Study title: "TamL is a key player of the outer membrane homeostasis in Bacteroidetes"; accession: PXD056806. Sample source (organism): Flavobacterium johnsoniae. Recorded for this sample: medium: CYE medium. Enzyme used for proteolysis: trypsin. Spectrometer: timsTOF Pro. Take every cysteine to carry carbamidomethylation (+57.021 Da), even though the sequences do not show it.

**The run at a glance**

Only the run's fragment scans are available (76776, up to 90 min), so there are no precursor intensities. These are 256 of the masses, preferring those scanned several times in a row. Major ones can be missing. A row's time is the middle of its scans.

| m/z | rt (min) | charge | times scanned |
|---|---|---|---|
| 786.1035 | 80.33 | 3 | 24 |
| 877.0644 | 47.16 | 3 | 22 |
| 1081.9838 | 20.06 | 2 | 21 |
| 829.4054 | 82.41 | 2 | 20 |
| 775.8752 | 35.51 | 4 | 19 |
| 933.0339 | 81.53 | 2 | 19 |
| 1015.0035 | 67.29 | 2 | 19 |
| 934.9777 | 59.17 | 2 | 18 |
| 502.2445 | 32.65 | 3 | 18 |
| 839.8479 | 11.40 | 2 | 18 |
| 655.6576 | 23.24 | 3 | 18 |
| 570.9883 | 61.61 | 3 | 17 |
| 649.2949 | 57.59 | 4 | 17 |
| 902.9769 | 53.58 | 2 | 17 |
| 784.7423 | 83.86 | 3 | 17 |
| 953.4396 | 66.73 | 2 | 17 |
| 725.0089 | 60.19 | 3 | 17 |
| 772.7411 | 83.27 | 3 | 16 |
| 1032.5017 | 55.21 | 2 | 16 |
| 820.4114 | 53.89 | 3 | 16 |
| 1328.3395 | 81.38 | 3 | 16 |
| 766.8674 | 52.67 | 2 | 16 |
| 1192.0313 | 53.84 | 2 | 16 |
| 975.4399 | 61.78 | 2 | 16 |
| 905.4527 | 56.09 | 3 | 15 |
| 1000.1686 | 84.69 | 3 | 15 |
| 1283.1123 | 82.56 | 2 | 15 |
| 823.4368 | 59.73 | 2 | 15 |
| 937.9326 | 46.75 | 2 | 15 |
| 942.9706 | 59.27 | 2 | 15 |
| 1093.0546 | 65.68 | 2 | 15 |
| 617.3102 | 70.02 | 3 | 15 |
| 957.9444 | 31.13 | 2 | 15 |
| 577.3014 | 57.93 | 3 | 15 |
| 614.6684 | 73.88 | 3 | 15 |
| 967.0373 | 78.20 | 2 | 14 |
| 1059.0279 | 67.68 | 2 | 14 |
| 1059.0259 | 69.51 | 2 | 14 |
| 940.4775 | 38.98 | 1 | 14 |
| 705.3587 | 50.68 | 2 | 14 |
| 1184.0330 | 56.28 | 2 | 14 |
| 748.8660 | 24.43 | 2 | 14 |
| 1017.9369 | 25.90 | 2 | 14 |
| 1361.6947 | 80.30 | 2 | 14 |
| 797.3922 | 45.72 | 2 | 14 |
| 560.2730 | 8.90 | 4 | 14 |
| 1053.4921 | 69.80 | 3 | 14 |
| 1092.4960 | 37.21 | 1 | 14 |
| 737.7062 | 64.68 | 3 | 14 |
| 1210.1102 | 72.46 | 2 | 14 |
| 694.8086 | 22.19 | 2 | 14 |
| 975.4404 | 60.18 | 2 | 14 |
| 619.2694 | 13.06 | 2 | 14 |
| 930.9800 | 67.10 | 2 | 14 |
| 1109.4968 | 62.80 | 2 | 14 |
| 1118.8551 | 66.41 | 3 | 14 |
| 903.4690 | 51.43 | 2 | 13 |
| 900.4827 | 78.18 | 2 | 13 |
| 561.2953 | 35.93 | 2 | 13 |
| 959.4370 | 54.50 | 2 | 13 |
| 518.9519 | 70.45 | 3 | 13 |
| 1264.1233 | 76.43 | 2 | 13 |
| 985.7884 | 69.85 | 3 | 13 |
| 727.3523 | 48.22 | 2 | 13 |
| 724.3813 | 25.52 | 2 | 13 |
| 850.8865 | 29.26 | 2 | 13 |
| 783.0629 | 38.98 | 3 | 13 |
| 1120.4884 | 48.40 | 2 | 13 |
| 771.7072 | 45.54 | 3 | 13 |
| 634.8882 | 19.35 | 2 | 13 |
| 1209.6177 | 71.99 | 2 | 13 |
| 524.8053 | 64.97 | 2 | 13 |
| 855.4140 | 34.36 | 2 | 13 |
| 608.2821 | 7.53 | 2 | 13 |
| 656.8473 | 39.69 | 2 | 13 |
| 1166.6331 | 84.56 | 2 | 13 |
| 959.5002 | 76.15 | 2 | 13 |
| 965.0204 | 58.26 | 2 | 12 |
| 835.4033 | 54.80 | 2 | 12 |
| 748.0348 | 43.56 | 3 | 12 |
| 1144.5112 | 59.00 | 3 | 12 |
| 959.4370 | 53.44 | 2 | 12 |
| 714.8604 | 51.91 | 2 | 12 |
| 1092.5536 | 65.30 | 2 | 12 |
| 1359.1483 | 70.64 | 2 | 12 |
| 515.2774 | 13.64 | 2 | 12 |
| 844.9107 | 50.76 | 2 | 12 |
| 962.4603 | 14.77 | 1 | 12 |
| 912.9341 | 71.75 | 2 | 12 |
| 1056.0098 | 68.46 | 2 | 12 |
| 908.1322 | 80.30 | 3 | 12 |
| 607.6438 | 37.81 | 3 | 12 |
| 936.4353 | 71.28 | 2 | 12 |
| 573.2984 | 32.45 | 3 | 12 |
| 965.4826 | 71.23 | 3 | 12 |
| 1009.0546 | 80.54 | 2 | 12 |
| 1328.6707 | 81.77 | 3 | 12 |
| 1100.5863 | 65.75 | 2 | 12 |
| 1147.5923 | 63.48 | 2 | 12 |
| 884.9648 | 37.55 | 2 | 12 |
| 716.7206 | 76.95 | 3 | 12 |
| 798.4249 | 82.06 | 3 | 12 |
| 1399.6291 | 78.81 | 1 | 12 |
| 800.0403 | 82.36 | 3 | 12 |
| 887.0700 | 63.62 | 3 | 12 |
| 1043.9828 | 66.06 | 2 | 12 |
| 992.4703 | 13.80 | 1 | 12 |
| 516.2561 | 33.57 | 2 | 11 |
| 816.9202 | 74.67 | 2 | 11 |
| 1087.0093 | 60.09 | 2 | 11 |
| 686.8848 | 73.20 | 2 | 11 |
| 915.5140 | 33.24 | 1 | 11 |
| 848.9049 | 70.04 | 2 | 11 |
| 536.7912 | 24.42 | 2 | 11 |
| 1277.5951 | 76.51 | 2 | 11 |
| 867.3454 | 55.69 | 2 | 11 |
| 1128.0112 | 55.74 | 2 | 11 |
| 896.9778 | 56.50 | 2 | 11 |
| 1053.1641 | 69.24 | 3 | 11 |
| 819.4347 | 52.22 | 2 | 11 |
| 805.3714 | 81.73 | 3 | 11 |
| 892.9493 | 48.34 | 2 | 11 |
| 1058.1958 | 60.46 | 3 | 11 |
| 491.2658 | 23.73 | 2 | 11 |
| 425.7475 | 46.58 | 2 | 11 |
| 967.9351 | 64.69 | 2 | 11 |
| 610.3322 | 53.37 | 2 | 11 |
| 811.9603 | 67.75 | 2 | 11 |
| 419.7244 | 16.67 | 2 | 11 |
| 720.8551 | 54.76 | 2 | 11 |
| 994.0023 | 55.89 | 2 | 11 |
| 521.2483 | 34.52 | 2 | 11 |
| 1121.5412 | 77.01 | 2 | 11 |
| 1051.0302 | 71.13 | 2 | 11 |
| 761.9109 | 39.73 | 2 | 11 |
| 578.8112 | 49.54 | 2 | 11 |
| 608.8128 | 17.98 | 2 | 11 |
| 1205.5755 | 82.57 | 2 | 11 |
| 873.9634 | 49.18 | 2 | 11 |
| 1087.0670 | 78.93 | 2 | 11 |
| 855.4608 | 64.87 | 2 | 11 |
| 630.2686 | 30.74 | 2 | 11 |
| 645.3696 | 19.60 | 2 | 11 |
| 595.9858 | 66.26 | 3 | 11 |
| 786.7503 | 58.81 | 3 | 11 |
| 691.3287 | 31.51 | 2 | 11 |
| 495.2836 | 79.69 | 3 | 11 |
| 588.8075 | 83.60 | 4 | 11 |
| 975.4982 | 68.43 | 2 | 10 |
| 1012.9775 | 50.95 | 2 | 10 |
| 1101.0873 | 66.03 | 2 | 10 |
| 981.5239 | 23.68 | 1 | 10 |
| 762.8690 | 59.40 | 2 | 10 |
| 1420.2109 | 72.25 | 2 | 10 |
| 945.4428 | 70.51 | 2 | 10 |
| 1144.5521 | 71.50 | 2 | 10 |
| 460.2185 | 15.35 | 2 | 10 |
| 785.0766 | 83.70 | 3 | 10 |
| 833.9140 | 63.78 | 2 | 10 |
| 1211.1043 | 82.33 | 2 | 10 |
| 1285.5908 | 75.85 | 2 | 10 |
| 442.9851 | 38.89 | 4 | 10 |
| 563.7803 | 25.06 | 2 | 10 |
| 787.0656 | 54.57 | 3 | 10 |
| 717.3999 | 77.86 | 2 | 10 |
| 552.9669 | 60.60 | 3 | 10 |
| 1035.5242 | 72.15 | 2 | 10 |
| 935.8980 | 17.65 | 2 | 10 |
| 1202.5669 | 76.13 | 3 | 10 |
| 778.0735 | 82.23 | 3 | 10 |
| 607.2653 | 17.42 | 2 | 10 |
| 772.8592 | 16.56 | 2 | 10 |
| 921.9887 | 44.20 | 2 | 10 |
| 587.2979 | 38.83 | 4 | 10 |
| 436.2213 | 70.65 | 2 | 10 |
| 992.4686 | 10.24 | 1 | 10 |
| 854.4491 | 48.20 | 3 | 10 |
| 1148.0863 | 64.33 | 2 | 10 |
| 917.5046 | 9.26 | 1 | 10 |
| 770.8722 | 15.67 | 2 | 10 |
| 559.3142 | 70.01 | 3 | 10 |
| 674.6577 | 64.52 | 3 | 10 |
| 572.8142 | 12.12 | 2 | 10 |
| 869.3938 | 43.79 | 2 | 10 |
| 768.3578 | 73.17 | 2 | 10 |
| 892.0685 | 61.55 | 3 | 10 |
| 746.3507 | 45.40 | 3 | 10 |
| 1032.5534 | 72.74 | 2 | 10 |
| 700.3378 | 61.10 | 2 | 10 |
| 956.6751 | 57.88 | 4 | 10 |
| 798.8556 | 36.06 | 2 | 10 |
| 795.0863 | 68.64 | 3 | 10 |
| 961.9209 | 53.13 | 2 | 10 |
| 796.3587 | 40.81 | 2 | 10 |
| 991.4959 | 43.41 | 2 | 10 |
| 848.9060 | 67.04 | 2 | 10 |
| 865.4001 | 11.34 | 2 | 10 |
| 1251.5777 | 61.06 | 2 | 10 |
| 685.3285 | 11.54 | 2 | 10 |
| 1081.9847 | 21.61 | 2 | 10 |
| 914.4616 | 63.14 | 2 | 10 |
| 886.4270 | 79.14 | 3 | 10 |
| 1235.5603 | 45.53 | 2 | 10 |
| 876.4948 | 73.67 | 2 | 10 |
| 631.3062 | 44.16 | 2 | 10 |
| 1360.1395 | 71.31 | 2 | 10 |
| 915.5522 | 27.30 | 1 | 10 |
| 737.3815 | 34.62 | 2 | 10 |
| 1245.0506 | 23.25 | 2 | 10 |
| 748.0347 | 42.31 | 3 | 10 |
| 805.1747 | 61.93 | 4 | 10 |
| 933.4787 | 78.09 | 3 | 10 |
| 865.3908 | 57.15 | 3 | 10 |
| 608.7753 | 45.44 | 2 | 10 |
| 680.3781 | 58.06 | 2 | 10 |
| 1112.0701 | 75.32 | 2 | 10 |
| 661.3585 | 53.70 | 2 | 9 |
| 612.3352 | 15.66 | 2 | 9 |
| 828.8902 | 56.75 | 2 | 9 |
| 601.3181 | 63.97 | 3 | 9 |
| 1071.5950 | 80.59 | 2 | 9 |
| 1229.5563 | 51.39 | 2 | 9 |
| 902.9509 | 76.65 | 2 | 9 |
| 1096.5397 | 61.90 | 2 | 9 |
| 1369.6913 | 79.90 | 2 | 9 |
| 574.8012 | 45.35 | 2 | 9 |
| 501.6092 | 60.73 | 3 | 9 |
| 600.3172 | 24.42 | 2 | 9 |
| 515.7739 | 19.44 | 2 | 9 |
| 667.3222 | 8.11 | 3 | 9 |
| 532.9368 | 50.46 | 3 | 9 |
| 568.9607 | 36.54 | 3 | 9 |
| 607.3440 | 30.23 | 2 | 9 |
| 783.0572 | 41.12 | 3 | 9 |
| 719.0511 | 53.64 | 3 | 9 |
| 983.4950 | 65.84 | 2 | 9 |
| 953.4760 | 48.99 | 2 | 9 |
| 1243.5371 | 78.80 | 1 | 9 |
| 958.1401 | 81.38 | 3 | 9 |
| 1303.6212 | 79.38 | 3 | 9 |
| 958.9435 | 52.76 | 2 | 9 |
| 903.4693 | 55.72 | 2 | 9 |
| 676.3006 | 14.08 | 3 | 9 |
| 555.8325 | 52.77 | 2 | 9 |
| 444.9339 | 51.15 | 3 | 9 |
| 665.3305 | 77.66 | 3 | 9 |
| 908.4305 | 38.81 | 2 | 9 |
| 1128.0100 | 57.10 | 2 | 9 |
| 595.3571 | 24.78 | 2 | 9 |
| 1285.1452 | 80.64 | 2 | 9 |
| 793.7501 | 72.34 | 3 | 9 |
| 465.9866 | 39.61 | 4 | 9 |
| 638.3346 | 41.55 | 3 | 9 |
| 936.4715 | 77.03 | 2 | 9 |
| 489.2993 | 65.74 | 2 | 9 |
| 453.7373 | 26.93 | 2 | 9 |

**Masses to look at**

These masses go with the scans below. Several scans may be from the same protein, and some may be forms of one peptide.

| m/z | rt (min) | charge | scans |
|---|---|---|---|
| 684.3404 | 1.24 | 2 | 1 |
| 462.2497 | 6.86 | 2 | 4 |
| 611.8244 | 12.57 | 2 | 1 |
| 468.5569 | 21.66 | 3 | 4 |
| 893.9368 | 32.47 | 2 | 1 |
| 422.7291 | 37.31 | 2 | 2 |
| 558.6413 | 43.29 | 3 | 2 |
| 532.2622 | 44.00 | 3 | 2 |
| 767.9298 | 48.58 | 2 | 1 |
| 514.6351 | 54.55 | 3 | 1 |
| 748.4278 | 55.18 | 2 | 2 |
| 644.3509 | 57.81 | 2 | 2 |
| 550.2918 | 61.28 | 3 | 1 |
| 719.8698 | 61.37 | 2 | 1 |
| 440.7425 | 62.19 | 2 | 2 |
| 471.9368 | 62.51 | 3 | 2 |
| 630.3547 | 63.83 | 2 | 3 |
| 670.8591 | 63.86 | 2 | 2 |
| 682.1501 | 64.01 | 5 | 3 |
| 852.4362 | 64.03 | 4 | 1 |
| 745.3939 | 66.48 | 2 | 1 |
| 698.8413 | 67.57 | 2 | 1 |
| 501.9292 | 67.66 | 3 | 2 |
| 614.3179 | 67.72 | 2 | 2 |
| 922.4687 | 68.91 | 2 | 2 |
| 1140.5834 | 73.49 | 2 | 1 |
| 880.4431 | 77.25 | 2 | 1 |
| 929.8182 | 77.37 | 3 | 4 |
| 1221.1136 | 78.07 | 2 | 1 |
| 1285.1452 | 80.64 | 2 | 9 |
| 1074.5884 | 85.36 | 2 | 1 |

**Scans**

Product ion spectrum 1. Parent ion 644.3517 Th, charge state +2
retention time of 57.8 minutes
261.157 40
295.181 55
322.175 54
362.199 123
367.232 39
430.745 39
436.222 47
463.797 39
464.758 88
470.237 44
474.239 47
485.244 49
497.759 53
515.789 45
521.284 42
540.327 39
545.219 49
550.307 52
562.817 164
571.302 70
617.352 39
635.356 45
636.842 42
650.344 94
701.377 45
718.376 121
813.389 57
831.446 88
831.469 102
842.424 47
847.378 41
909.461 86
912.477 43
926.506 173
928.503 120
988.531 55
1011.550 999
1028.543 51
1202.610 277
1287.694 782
Labelled peaks:
y9	1011.550
precursor	1287.694
b8	926.506
y10²⁺	562.817
y3	362.199
y6	718.376
y8	928.503
y8²⁺	464.758
y7	831.446
b8-NH3	909.461
y9-NH3²⁺	497.759
precursor-H2O²⁺	635.356
y2	261.157
Sequence: YLT(-18.01)PLNIETNK
Conf.: good
From: Small ribosomal subunit protein bS18 (rpsR, A5FE76)

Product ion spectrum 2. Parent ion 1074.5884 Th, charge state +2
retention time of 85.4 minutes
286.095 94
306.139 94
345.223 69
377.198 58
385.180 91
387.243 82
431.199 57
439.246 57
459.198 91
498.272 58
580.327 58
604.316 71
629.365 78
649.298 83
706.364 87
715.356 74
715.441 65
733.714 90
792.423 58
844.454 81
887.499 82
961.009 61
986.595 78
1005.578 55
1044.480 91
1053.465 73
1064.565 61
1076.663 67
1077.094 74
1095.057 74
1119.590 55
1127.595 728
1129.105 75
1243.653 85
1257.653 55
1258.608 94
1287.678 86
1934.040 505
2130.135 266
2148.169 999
Labelled peaks:
precursor	2148.169
y17	1934.040
b12-NH3	1287.678
y11	1243.653
b8-H2O	887.499
y7	844.454
b6	629.365
y3	345.223
b5-H2O	498.272
b7	792.423
Sequence: TLPFGLYIVNSVQEEIGLR
Conf.: good
From: Putative aminopeptidase FrvX (SAMN05444388_1213, A0A1M5VX48)

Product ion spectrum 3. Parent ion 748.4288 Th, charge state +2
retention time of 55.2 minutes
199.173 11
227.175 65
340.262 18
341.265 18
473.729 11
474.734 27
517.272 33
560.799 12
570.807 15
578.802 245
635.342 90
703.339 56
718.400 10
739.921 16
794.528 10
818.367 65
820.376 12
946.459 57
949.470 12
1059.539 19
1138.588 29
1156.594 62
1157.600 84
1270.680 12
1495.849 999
Labelled peaks:
precursor	1495.849
y10²⁺	578.802
y11²⁺	635.342
y10 13C	1157.600
y7	818.367
b2	227.175
y10	1156.594
y8	946.459
y6	703.339
y4	517.272
y10-H2O	1138.588
y9	1059.539
b3	340.262
precursor-NH3²⁺	739.921
y8²⁺	473.729
Sequence: LIIPIKDGENIDR
Conf.: firm
From: Small ribosomal subunit protein bS21 (rpsU, A5FIL0)

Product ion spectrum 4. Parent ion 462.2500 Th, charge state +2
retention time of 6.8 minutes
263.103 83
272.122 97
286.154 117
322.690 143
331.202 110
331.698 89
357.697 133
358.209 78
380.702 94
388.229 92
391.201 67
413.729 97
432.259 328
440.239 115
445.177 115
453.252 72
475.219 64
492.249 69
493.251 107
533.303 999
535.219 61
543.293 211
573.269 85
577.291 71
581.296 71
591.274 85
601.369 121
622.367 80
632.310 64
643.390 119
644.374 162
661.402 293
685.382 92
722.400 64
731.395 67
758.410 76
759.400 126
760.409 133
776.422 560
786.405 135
Labelled peaks:
y5	533.303
y7	776.422
y4	432.259
y6	661.402
y6-NH3	644.374
y6-NH3²⁺	322.690
y7-NH3	759.400
y6-H2O	643.390
y6²⁺	331.202
b2	263.103
y3-NH3	358.209
y7-H2O	758.410
precursor-H2O²⁺	453.252
b4	492.249
b3	391.201
b4-NH3	475.219
b6-H2O	632.310
Sequence: FDKTGTVR
Conf.: firm
From: Small ribosomal subunit protein bS21 (rpsU, A5FIL0)

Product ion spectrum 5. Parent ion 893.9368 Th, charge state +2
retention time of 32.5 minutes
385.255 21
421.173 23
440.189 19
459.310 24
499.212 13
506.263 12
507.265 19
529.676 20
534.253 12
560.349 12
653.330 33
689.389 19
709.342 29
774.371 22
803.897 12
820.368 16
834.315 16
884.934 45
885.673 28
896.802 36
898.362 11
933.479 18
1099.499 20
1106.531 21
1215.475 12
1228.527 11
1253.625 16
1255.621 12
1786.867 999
Labelled peaks:
precursor-H2O²⁺	884.934
y4	459.310
y3-NH3	385.255
y10	1106.531
y6	689.389
y11	1253.625
y5	560.349
b4	534.253
Sequence: LQEYFSSENETGKVR
Conf.: good
From: Luciferase-like monooxygenase (Fjoh_1983, A5FIF4)

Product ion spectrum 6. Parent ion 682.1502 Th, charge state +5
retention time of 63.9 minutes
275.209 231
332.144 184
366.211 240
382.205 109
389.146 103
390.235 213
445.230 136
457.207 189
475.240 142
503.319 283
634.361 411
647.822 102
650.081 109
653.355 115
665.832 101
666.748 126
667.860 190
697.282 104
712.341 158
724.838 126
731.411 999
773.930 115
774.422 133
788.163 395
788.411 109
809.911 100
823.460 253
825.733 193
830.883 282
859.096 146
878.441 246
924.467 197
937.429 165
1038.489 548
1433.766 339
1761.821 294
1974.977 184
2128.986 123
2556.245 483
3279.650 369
Labelled peaks:
y6	731.411
y5	634.361
b14	1433.766
y15	1761.821
y4	503.319
y14²⁺	830.883
b16²⁺	823.460
y6²⁺	366.211
y2	275.209
y3	390.235
b9	924.467
b24³⁺	859.096
b15²⁺	773.930
b4	389.146
Sequence: GAEMIAHTIKPNVAIVTDVCHDTTTPMIDKK
Conf.: good
From: Putative aminopeptidase FrvX (SAMN05444388_1213, A0A1M5VX48)

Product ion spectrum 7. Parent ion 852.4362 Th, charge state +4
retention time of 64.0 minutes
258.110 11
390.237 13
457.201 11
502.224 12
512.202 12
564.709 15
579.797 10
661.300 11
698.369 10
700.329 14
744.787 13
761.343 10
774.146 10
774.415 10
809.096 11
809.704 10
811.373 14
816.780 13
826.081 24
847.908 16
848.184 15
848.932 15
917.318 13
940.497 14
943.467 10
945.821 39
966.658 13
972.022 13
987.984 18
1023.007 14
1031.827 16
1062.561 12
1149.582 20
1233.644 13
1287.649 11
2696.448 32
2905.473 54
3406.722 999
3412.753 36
Labelled peaks:
precursor	3406.722
y26	2905.473
y10	1149.582
precursor-NH3⁴⁺	848.184
b8	811.373
y18²⁺	1023.007
b19-H2O²⁺	972.022
y3	390.237
y22-NH3²⁺	1233.644
b5	502.224
b3	258.110
Sequence: GAEMIAHTIKPNVAIVTDVCHDTTTPMIDKK
Conf.: tentative
From: Putative aminopeptidase FrvX (SAMN05444388_1213, A0A1M5VX48), if the peptide is right

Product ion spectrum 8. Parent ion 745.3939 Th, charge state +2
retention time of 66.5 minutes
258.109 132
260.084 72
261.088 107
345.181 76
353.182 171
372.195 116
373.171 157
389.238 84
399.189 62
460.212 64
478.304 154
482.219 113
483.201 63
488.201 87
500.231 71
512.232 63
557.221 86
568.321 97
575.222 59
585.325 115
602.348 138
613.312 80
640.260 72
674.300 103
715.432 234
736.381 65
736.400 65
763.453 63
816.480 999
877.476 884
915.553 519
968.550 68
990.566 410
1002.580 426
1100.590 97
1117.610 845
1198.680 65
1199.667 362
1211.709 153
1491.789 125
Labelled peaks:
y7	816.480
y10	1117.610
y8	915.553
y9	1002.580
y6	715.432
b4	373.171
y5	602.348
y5-NH3	585.325
b7	674.300
y10-NH3	1100.590
b5	488.201
b6-H2O	557.221
y3	389.238
b3	260.084
precursor-H2O²⁺	736.381
b6	575.222
Sequence: GSDLDSVTLNVIEK
Conf.: firm
From: ATP synthase subunit alpha (atpA, A5FL34)

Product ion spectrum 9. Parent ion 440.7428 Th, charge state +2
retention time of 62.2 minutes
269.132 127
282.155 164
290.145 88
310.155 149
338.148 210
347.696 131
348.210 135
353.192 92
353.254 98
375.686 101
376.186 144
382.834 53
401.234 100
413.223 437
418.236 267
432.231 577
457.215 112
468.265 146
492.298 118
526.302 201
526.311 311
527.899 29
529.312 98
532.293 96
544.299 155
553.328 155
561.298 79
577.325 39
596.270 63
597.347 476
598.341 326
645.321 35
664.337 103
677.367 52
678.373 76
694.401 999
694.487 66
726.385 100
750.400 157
Labelled peaks:
y6	694.401
precursor-NH3²⁺	432.231
y5	597.347
y3	413.223
y4	526.311
b4	468.265
y6-NH3	677.367
Sequence: WPAIHTR
Conf.: good
From: Putative aminopeptidase FrvX (SAMN05444388_1213, A0A1M5VX48)

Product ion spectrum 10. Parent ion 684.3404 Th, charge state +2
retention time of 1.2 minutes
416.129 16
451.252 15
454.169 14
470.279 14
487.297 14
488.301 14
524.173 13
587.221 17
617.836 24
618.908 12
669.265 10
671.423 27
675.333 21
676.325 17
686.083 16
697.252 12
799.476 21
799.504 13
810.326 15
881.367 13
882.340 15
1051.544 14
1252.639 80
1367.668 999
Labelled peaks:
precursor	1367.668
y12	1252.639
y6	671.423
y7	799.476
precursor-H2O²⁺	675.333
b8	810.326
y4-NH3	470.279
y4	487.297
y9	1051.544
b9	881.367
b7	697.252
Sequence: N(+0.98)GGSDHQIAPSKR
Conf.: firm
From: Putative aminopeptidase FrvX (SAMN05444388_1213, A0A1M5VX48)

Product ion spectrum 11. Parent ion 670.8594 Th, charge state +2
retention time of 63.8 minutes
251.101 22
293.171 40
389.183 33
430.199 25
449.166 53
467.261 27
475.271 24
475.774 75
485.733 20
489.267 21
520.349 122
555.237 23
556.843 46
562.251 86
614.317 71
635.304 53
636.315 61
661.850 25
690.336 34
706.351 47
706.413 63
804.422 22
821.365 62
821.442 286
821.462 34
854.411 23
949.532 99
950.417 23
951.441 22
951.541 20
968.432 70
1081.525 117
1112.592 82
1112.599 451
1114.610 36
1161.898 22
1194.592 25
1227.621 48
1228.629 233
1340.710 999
Labelled peaks:
precursor	1340.710
y9	1112.599
y7	821.442
y4	520.349
b9	1081.525
y8	949.532
y10²⁺	614.317
b8	968.432
y6	706.413
b7	821.365
int DADF	449.166
b5	635.304
y10	1227.621
b6	706.351
b10	1194.592
precursor-H2O²⁺	661.850
y8²⁺	475.271
b8-H2O	950.417
y7-NH3	804.422
int DFLL	489.267
Sequence: IDYKDADFLLK
Conf.: firm
From: Small ribosomal subunit protein bS18 (rpsR, A5FE76)

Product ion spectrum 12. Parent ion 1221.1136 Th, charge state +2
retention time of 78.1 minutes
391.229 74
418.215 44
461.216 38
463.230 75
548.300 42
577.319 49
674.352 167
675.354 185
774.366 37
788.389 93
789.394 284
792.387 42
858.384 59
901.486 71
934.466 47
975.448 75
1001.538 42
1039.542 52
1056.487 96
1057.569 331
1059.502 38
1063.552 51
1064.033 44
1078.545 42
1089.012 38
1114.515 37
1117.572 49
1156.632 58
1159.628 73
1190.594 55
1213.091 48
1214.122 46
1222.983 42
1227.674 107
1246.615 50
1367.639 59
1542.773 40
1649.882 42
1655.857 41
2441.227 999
Labelled peaks:
precursor	2441.227
y10	1057.569
y6	674.352
y12	1227.674
b9	1056.487
y7	788.389
y3	391.229
y8	901.486
y11	1156.632
y10-H2O	1039.542
y20²⁺	1063.552
b7	792.387
y16	1649.882
b7-H2O	774.366
Sequence: VDTFITDTYGTAVGVINPDAPFK
Conf.: good
From: Putative aminopeptidase FrvX (SAMN05444388_1213, A0A1M5VX48)

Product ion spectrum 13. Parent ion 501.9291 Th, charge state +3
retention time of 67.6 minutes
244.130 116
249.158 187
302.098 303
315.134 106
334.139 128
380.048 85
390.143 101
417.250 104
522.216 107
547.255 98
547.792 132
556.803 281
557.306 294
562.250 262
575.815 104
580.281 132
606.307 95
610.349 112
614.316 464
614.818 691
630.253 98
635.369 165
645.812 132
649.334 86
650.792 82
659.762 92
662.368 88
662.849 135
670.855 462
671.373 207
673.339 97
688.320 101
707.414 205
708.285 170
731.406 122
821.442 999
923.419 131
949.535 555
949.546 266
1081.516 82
Against scan 11, the neutral mass is about 163.06 Da heavier. Recurring here: that scan's y7, y8 and y10²⁺. Moved by the same mass, divided by the ion's charge: scan 11's y8²⁺ to 556.803 (y9²⁺ here).
Labelled peaks:
y7	821.442
y10²⁺ 13C	614.818
y8	949.535
y10²⁺	614.316
y11²⁺	670.855
int DAD	302.098
y9²⁺ 13C	557.306
y9²⁺	556.803
a2	249.158
y5	635.369
y9-H2O²⁺	547.792
int ADF	334.139
int DYKD	522.216
Sequence: YIDYKDADFLLK
Conf.: firm
From: Small ribosomal subunit protein bS18 (rpsR, A5FE76)

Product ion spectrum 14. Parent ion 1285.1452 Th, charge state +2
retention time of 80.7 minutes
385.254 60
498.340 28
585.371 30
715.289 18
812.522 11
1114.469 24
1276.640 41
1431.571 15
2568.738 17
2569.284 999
Labelled peaks:
precursor	2569.284
y3	385.254
precursor-NH3²⁺	1276.640
y5	585.371
y4	498.340
b11	1114.469
b8-H2O	715.289
Sequence: ATGTDTDAFAYSN(+0.98)GGVASALISLPLR
Conf.: tentative
From: Putative aminopeptidase FrvX (SAMN05444388_1213, A0A1M5VX48), if the peptide is right

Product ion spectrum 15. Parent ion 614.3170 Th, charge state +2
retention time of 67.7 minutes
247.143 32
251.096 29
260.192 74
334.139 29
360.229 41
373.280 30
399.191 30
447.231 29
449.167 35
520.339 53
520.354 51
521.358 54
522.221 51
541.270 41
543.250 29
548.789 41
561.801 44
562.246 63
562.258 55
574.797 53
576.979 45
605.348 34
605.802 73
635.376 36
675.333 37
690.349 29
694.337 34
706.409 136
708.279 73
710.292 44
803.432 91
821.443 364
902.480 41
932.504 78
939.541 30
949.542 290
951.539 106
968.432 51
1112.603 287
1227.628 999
Relative to scan 11, this peptide measures about 113.08 Da lighter. Recurring here: scan 11's y4, y6, y7, y8 and y9. Shifted by that mass: that scan's b5 to 522.221 (b4 here), b7 to 708.279 (b6 here), b9 to 968.432 (b8 here).
Labelled peaks:
precursor	1227.628
y7	821.443
y8	949.542
y9	1112.603
y6	706.409
y7-H2O	803.432
y8-NH3	932.504
y2	260.192
precursor-NH3²⁺	605.802
b6	708.279
b4	522.221
y4	520.354
b8	968.432
b9²⁺	541.270
y5	635.376
int DADF	449.167
y3	373.280
int ADF	334.139
Sequence: DYKDADFLLK
Conf.: firm
From: Small ribosomal subunit protein bS18 (rpsR, A5FE76)

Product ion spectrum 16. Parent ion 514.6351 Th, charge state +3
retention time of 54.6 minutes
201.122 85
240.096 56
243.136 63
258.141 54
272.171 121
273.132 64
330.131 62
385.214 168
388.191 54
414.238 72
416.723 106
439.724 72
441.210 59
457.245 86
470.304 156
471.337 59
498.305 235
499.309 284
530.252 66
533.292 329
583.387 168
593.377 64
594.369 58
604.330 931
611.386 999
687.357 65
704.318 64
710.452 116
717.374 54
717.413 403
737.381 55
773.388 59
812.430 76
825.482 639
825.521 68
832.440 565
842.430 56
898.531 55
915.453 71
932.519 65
Labelled peaks:
b5	611.386
y5	604.330
b7	825.482
y7	832.440
y6	717.413
y4	533.292
b4	498.305
b3	385.214
a5	583.387
a4	470.304
b6	710.452
y7²⁺	416.723
b5-H2O	593.377
int AEE	330.131
y4-H2O²⁺	258.141
Sequence: LRDLIVDIAEEKK
Conf.: firm
From: Putative aminopeptidase FrvX (SAMN05444388_1213, A0A1M5VX48)

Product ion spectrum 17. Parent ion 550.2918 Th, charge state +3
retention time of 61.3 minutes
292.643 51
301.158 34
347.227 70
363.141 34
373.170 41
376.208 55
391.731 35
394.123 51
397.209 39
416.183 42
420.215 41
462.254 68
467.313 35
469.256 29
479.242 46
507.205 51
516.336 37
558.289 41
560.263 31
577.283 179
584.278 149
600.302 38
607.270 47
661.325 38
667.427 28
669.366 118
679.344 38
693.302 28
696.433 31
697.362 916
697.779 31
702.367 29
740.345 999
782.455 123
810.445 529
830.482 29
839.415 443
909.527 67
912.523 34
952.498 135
Labelled peaks:
y6	740.345
b7	697.362
b8	810.445
y7	839.415
y5	577.283
b6	584.278
y8	952.498
a8	782.455
a7	669.366
y3	347.227
y4	462.254
b6²⁺	292.643
int YDD	394.123
int YDDL	507.205
y7²⁺	420.215
b8-NH3²⁺	397.209
Sequence: DSGRPALIVYDDLSK
Conf.: firm
From: ATP synthase subunit alpha (atpA, A5FL34)

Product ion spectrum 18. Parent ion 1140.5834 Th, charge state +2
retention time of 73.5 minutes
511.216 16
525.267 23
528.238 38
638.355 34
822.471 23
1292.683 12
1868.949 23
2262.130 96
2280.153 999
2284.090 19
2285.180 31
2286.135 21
Labelled peaks:
precursor	2280.153
b5	528.238
y6	638.355
y5	525.267
y8	822.471
b5-NH3	511.216
y12	1292.683
Sequence: QGLNDPYTVENQVAIIYAGSK
Conf.: good
From: ATP synthase subunit alpha (atpA, A5FL34)

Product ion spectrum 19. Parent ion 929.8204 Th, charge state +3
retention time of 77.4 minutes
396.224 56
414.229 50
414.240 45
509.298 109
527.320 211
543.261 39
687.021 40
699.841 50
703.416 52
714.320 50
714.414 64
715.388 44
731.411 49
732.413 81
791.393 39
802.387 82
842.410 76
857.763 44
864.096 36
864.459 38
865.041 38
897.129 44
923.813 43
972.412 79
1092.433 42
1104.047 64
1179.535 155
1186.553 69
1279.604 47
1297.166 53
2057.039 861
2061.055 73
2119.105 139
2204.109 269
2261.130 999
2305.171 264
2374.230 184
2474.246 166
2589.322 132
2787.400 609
Labelled peaks:
y21	2261.130
y19	2057.039
y20	2204.109
b5	527.320
y22	2374.230
y24	2589.322
b4-H2O	396.224
a7	703.416
b7	731.411
y11	1279.604
b4	414.240
precursor-H2O³⁺	923.813
Sequence: VVNTLGFPIDGKGPIGGDLYEMPLER
Conf.: tentative
From: ATP synthase subunit alpha (atpA, A5FL34), if the peptide is right
Further peaks fit a co-eluting peptide: DDSYWNEIRPIPLTLEESTDYTK [z=3] - y8 972.412, y10 1186.553, y18 2119.105, y19 2305.171

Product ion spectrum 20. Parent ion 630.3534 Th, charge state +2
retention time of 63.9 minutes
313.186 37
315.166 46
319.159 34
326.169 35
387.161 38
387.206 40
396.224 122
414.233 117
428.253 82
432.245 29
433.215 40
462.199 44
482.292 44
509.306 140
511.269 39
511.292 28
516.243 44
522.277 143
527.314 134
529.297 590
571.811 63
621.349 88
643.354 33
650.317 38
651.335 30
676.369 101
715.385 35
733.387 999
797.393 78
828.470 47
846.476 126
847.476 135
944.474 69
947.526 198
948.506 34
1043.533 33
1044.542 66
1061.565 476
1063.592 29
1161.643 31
Labelled peaks:
y7	733.387
y5	529.297
y10	1061.565
y9	947.526
y10-H2O²⁺	522.277
b5-H2O	509.306
y8 13C	847.476
b5	527.314
y8	846.476
b4-H2O	396.224
b4	414.233
y6	676.369
precursor-H2O²⁺	621.349
int VNTL	428.253
y10-NH3	1044.542
y11-H2O²⁺	571.811
b8	828.470
int VNT	315.166
b3	313.186
int PID	326.169
y7-H2O	715.385
y3	319.159
y10-H2O	1043.533
y4	432.245
y5-H2O	511.292
Sequence: VVNTLGFPIDGK
Conf.: firm
From: ATP synthase subunit alpha (atpA, A5FL34)

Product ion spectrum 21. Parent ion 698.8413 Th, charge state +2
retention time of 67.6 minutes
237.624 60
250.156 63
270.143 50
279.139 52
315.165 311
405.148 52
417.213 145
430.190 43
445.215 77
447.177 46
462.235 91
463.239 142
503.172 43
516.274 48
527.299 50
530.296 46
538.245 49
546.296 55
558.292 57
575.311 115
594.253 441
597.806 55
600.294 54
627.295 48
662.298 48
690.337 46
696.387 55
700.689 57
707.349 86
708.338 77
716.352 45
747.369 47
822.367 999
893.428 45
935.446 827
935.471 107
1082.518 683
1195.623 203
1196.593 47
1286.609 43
Labelled peaks:
y7	822.367
y8	935.446
y9	1082.518
y5	594.253
b3	315.165
b5	575.311
b4	462.235
y6	707.349
b5-NH3	558.292
b6	690.337
Sequence: SNIFIDLGCETK
Conf.: firm
From: Putative aminopeptidase FrvX (SAMN05444388_1213, A0A1M5VX48)

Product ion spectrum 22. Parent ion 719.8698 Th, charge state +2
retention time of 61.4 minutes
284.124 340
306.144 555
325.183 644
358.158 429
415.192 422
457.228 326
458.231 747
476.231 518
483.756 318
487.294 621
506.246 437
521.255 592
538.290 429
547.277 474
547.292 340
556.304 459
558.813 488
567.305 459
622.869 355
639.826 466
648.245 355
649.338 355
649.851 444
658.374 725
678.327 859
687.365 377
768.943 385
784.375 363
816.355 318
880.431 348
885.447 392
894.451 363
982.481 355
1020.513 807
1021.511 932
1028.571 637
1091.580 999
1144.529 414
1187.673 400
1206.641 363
Labelled peaks:
b10	1091.580
y9 13C	1021.511
y6	678.327
y9	1020.513
b3	306.144
y11-H2O²⁺	639.826
y10²⁺	567.305
b5	547.292
Sequence: AAYIQTLKDSLES
Conf.: good
From: Small ribosomal subunit protein bS21 (rpsU, A5FIL0)

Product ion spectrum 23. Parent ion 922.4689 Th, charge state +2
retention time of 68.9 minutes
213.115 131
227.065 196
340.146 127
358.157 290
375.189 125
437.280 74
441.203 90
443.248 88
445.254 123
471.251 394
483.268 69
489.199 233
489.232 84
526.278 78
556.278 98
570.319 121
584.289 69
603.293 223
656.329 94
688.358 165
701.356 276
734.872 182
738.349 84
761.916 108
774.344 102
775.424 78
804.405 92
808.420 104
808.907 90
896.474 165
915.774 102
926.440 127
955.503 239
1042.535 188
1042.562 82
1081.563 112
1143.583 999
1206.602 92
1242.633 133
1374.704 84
Labelled peaks:
y10	1143.583
b4	471.251
b6	701.356
y8	955.503
int DELM	489.199
y9	1042.535
b10-H2O	1081.563
y14²⁺	808.420
y4	483.268
Sequence: IDELMVTSPIFDHQAK
Conf.: firm
From: Luciferase-like monooxygenase (Fjoh_1983, A5FIF4)

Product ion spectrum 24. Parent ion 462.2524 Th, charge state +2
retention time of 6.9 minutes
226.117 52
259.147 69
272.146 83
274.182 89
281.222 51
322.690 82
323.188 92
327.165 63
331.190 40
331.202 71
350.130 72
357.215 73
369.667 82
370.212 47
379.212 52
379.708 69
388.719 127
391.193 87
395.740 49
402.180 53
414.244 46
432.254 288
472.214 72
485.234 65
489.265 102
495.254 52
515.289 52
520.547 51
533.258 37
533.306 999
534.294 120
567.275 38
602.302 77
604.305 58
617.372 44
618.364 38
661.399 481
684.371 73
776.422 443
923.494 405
Same precursor as scan 4 and at about the same time. Shared peaks include that scan's b3, y4, y5, y6, y6²⁺ and y7.
Labelled peaks:
y5	533.306
y6	661.399
y7	776.422
precursor	923.494
y4	432.254
y7²⁺	388.719
y2	274.182
b3	391.193
y6-NH3²⁺	322.690
y6²⁺	331.202
y7-H2O²⁺	379.708
y5-H2O	515.289
y4-H2O	414.244
Sequence: FDKTGTVR
Conf.: firm
From: Small ribosomal subunit protein bS21 (rpsU, A5FIL0)

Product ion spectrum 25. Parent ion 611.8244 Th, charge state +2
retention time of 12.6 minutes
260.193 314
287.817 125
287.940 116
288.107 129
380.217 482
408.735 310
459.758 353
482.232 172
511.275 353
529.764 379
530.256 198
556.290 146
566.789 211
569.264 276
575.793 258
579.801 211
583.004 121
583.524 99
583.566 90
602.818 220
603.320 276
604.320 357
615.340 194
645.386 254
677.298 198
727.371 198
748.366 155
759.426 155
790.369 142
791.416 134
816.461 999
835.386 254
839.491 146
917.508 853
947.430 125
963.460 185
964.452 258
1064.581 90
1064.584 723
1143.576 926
Labelled peaks:
y7	816.461
y8	917.508
y6²⁺	380.217
b10-H2O²⁺	529.764
y2	260.193
y7²⁺	408.735
precursor-NH3²⁺	603.320
y5	645.386
b8	835.386
precursor-H2O²⁺	602.818
b10-NH3²⁺	530.256
b9	963.460
b9²⁺	482.232
y6	759.426
y9	1064.581
Sequence: GTFTGNKEQLK
Conf.: firm
From: Luciferase-like monooxygenase (Fjoh_1983, A5FIF4)

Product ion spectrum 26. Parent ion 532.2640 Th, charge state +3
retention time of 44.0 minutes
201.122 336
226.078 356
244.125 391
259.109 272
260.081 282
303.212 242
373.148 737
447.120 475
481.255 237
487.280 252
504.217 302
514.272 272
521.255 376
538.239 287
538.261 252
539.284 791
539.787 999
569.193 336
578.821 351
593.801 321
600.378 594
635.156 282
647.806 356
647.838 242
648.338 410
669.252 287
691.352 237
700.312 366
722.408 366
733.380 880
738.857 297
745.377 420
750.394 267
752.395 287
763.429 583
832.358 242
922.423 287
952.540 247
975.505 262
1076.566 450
Labelled peaks:
y12²⁺	733.380
b3-H2O	373.148
y5	600.378
y6	763.429
y9	1076.566
b2-H2O	226.078
y10-H2O²⁺	593.801
y4	487.280
b7	832.358
y8-H2O²⁺	481.255
Sequence: ENFQPSEYLDKPK
Conf.: good
From: Luciferase-like monooxygenase (Fjoh_1983, A5FIF4)

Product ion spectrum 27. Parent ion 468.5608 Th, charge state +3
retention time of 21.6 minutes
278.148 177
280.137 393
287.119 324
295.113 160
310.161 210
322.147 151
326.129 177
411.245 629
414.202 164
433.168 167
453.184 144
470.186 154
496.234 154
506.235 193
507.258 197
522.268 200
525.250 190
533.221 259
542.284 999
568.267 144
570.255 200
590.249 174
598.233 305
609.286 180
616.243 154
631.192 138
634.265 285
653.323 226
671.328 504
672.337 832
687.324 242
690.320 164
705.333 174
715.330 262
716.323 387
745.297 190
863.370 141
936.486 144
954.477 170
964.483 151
Labelled peaks:
y4	542.284
y3	411.245
y5	671.328
b5	634.265
b6-H2O	715.330
b4	533.221
y5-H2O	653.323
y4-NH3	525.250
y8-H2O	954.477
y10³⁺	414.202
b2	295.113
Sequence: YMHTTVEMVHR
Conf.: good
From: Putative aminopeptidase FrvX (SAMN05444388_1213, A0A1M5VX48)

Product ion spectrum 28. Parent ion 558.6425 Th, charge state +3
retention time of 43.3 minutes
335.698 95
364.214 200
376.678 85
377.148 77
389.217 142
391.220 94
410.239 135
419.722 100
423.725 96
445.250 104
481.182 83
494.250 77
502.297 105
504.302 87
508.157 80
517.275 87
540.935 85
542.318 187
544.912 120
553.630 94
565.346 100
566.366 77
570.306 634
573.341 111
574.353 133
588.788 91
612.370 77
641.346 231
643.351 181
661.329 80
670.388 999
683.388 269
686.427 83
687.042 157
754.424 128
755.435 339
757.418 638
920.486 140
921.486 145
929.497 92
Labelled peaks:
y6	670.388
y7	757.418
b6	570.306
b7	683.388
b13²⁺	643.351
y8 13C	921.486
y3	389.217
y8	920.486
int PAIQ	410.239
b8	754.424
y5	573.341
y4	502.297
y6²⁺	335.698
b10-NH3²⁺	494.250
Sequence: MGKGPVIAYSPAIQNK
Conf.: firm
From: Putative aminopeptidase FrvX (SAMN05444388_1213, A0A1M5VX48)

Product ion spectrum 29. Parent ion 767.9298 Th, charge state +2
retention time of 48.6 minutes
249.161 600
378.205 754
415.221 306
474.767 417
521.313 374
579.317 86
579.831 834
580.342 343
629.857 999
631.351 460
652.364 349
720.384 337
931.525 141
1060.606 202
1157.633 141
Labelled peaks:
y11²⁺	629.857
b3	378.205
a2	249.161
y6	720.384
y9	1060.606
Sequence: YLTPLNIETNKTK
Conf.: good
From: Small ribosomal subunit protein bS18 (rpsR, A5FE76)

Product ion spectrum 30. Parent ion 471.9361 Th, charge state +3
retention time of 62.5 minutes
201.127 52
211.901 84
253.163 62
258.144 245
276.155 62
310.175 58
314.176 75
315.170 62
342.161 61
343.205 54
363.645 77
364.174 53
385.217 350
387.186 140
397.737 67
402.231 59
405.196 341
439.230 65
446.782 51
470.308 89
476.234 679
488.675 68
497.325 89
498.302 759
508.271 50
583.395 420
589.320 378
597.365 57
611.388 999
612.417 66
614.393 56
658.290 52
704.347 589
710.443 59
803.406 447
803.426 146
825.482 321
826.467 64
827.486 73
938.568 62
Against scan 16, this peptide measures about 128.10 Da lighter. Recurring here: that scan's b3, b4, b5, b6 and b7. Moved by the same mass: that scan's y4 to 405.196 (y3 here), y5 to 476.234 (y4 here), y6 to 589.320 (y5 here), y7 to 704.347 (y6 here).
Labelled peaks:
b5	611.388
b4	498.302
y4	476.234
y6	704.347
y7	803.406
a5	583.395
y5	589.320
b3	385.217
y3	405.196
b7	825.482
y2-H2O	258.144
y3-H2O	387.186
a4	470.308
y2	276.155
b2-NH3	253.163
b8	938.568
b6	710.443
Sequence: LRDLIVDIAEEK
Conf.: firm
From: Putative aminopeptidase FrvX (SAMN05444388_1213, A0A1M5VX48)

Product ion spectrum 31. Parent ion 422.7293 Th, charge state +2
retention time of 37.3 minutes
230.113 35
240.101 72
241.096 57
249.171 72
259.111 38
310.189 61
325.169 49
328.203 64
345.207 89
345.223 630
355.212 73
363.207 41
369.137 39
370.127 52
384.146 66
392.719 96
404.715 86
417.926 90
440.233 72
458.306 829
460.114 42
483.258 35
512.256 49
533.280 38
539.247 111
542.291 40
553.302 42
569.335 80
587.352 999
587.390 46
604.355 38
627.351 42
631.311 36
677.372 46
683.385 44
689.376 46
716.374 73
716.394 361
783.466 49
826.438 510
Labelled peaks:
y5	587.352
y4	458.306
y3	345.223
y6	716.394
b5-H2O	539.247
y5-H2O	569.335
b2-H2O	240.101
y3-NH3	328.203
b3-NH3	370.127
b3-H2O	369.137
a2	230.113
Sequence: QEEIGLR
Conf.: firm
From: Putative aminopeptidase FrvX (SAMN05444388_1213, A0A1M5VX48)

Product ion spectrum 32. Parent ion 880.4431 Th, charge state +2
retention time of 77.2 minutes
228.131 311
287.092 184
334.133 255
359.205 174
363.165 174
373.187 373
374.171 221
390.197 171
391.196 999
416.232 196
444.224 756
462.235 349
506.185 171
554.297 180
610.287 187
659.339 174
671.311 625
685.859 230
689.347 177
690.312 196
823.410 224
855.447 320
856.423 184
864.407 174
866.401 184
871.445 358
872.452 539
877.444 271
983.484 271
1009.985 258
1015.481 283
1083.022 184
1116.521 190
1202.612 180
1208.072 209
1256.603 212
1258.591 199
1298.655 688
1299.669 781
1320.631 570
Labelled peaks:
b3	391.196
y12 13C	1299.669
b4-H2O	444.224
y12	1298.655
y5	671.311
b3-H2O	373.187
precursor-H2O²⁺	871.445
b4	462.235
y7	855.447
b2	228.131
y9	983.484
b3-NH3	374.171
b13-NH3	1258.591
Sequence: QVYAPFAGAAIGEYFR
Conf.: good
From: ATP synthase subunit alpha (atpA, A5FL34)

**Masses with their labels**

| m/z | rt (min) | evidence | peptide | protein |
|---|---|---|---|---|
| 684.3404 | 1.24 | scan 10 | N(+0.98)GGSDHQIAPSKR | Putative aminopeptidase FrvX (A0A1M5VX48) |
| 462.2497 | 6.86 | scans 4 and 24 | FDKTGTVR | rpsU |
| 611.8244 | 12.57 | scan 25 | GTFTGNKEQLK | Luciferase-like monooxygenase (A5FIF4) |
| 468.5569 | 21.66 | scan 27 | YMHTTVEMVHR | Putative aminopeptidase FrvX (A0A1M5VX48) |
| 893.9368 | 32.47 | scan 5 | LQEYFSSENETGKVR | Luciferase-like monooxygenase (A5FIF4) |
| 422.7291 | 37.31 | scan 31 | QEEIGLR | Putative aminopeptidase FrvX (A0A1M5VX48) |
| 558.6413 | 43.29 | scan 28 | MGKGPVIAYSPAIQNK | Putative aminopeptidase FrvX (A0A1M5VX48) |
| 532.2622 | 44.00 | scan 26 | ENFQPSEYLDKPK | Luciferase-like monooxygenase (A5FIF4) |
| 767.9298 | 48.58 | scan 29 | YLTPLNIETNKTK | rpsR |
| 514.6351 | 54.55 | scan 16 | LRDLIVDIAEEKK | Putative aminopeptidase FrvX (A0A1M5VX48) |
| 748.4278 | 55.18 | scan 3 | LIIPIKDGENIDR | rpsU |
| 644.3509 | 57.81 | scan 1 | YLT(-18.01)PLNIETNK | rpsR |
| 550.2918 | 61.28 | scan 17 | DSGRPALIVYDDLSK | atpA |
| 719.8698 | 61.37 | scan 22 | AAYIQTLKDSLES | rpsU |
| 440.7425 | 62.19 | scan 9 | WPAIHTR | Putative aminopeptidase FrvX (A0A1M5VX48) |
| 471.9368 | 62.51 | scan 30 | LRDLIVDIAEEK | Putative aminopeptidase FrvX (A0A1M5VX48) |
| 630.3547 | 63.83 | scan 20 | VVNTLGFPIDGK | atpA |
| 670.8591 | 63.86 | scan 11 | IDYKDADFLLK | rpsR |
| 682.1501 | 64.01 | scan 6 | GAEMIAHTIKPNVAIVTDVCHDTTTPMIDKK | Putative aminopeptidase FrvX (A0A1M5VX48) |
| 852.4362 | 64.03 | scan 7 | GAEMIAHTIKPNVAIVTDVCHDTTTPMIDKK (uncertain) | Putative aminopeptidase FrvX (A0A1M5VX48), if the peptide is right |
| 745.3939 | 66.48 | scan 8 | GSDLDSVTLNVIEK | atpA |
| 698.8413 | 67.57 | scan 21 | SNIFIDLGCETK | Putative aminopeptidase FrvX (A0A1M5VX48) |
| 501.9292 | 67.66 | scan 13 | YIDYKDADFLLK | rpsR |
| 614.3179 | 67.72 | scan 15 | DYKDADFLLK | rpsR |
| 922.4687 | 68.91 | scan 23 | IDELMVTSPIFDHQAK | Luciferase-like monooxygenase (A5FIF4) |
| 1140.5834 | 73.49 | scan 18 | QGLNDPYTVENQVAIIYAGSK | atpA |
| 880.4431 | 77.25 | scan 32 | QVYAPFAGAAIGEYFR | atpA |
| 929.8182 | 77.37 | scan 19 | VVNTLGFPIDGKGPIGGDLYEMPLER (uncertain) | atpA, if the peptide is right |
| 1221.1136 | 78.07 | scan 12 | VDTFITDTYGTAVGVINPDAPFK | Putative aminopeptidase FrvX (A0A1M5VX48) |
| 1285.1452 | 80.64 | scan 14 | ATGTDTDAFAYSN(+0.98)GGVASALISLPLR (only a guess) | Putative aminopeptidase FrvX (A0A1M5VX48), if the peptide is right |
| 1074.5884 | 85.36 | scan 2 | TLPFGLYIVNSVQEEIGLR | Putative aminopeptidase FrvX (A0A1M5VX48) |

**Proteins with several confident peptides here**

- Scans 1, 11, 13, 15 and 29: 5 peptides of Small ribosomal subunit protein bS18 (rpsR, A5FE76). These scans cover residues 18-30 and 42-53 of its 98 residues.
- Scans 2, 6, 9, 10, 12, 16, 21, 27, 28, 30 and 31: 11 peptides of Putative aminopeptidase FrvX (SAMN05444388_1213, A0A1M5VX48). These scans cover residues 43-65, 93-105, 121-127, 138-149, 204-253, 260-288 and 325-335 of its 362 residues. Scans 7 and 14 may belong here too.
- Scans 3, 4, 22 and 24: 3 peptides of Small ribosomal subunit protein bS21 (rpsU, A5FIL0). These scans cover residues 2-14, 23-30 and 52-64 of its 64 residues.
- Scans 5, 23, 25 and 26: 4 peptides of Luciferase-like monooxygenase (Fjoh_1983, A5FIF4). These scans cover residues 141-155, 206-218, 281-291 and 303-318 of its 338 residues.
- Scans 8, 17, 18, 20 and 32: 5 peptides of ATP synthase subunit alpha (atpA, A5FL34). These scans cover residues 108-119, 242-272, 424-437 and 447-467 of its 525 residues. Scan 19 may belong here too.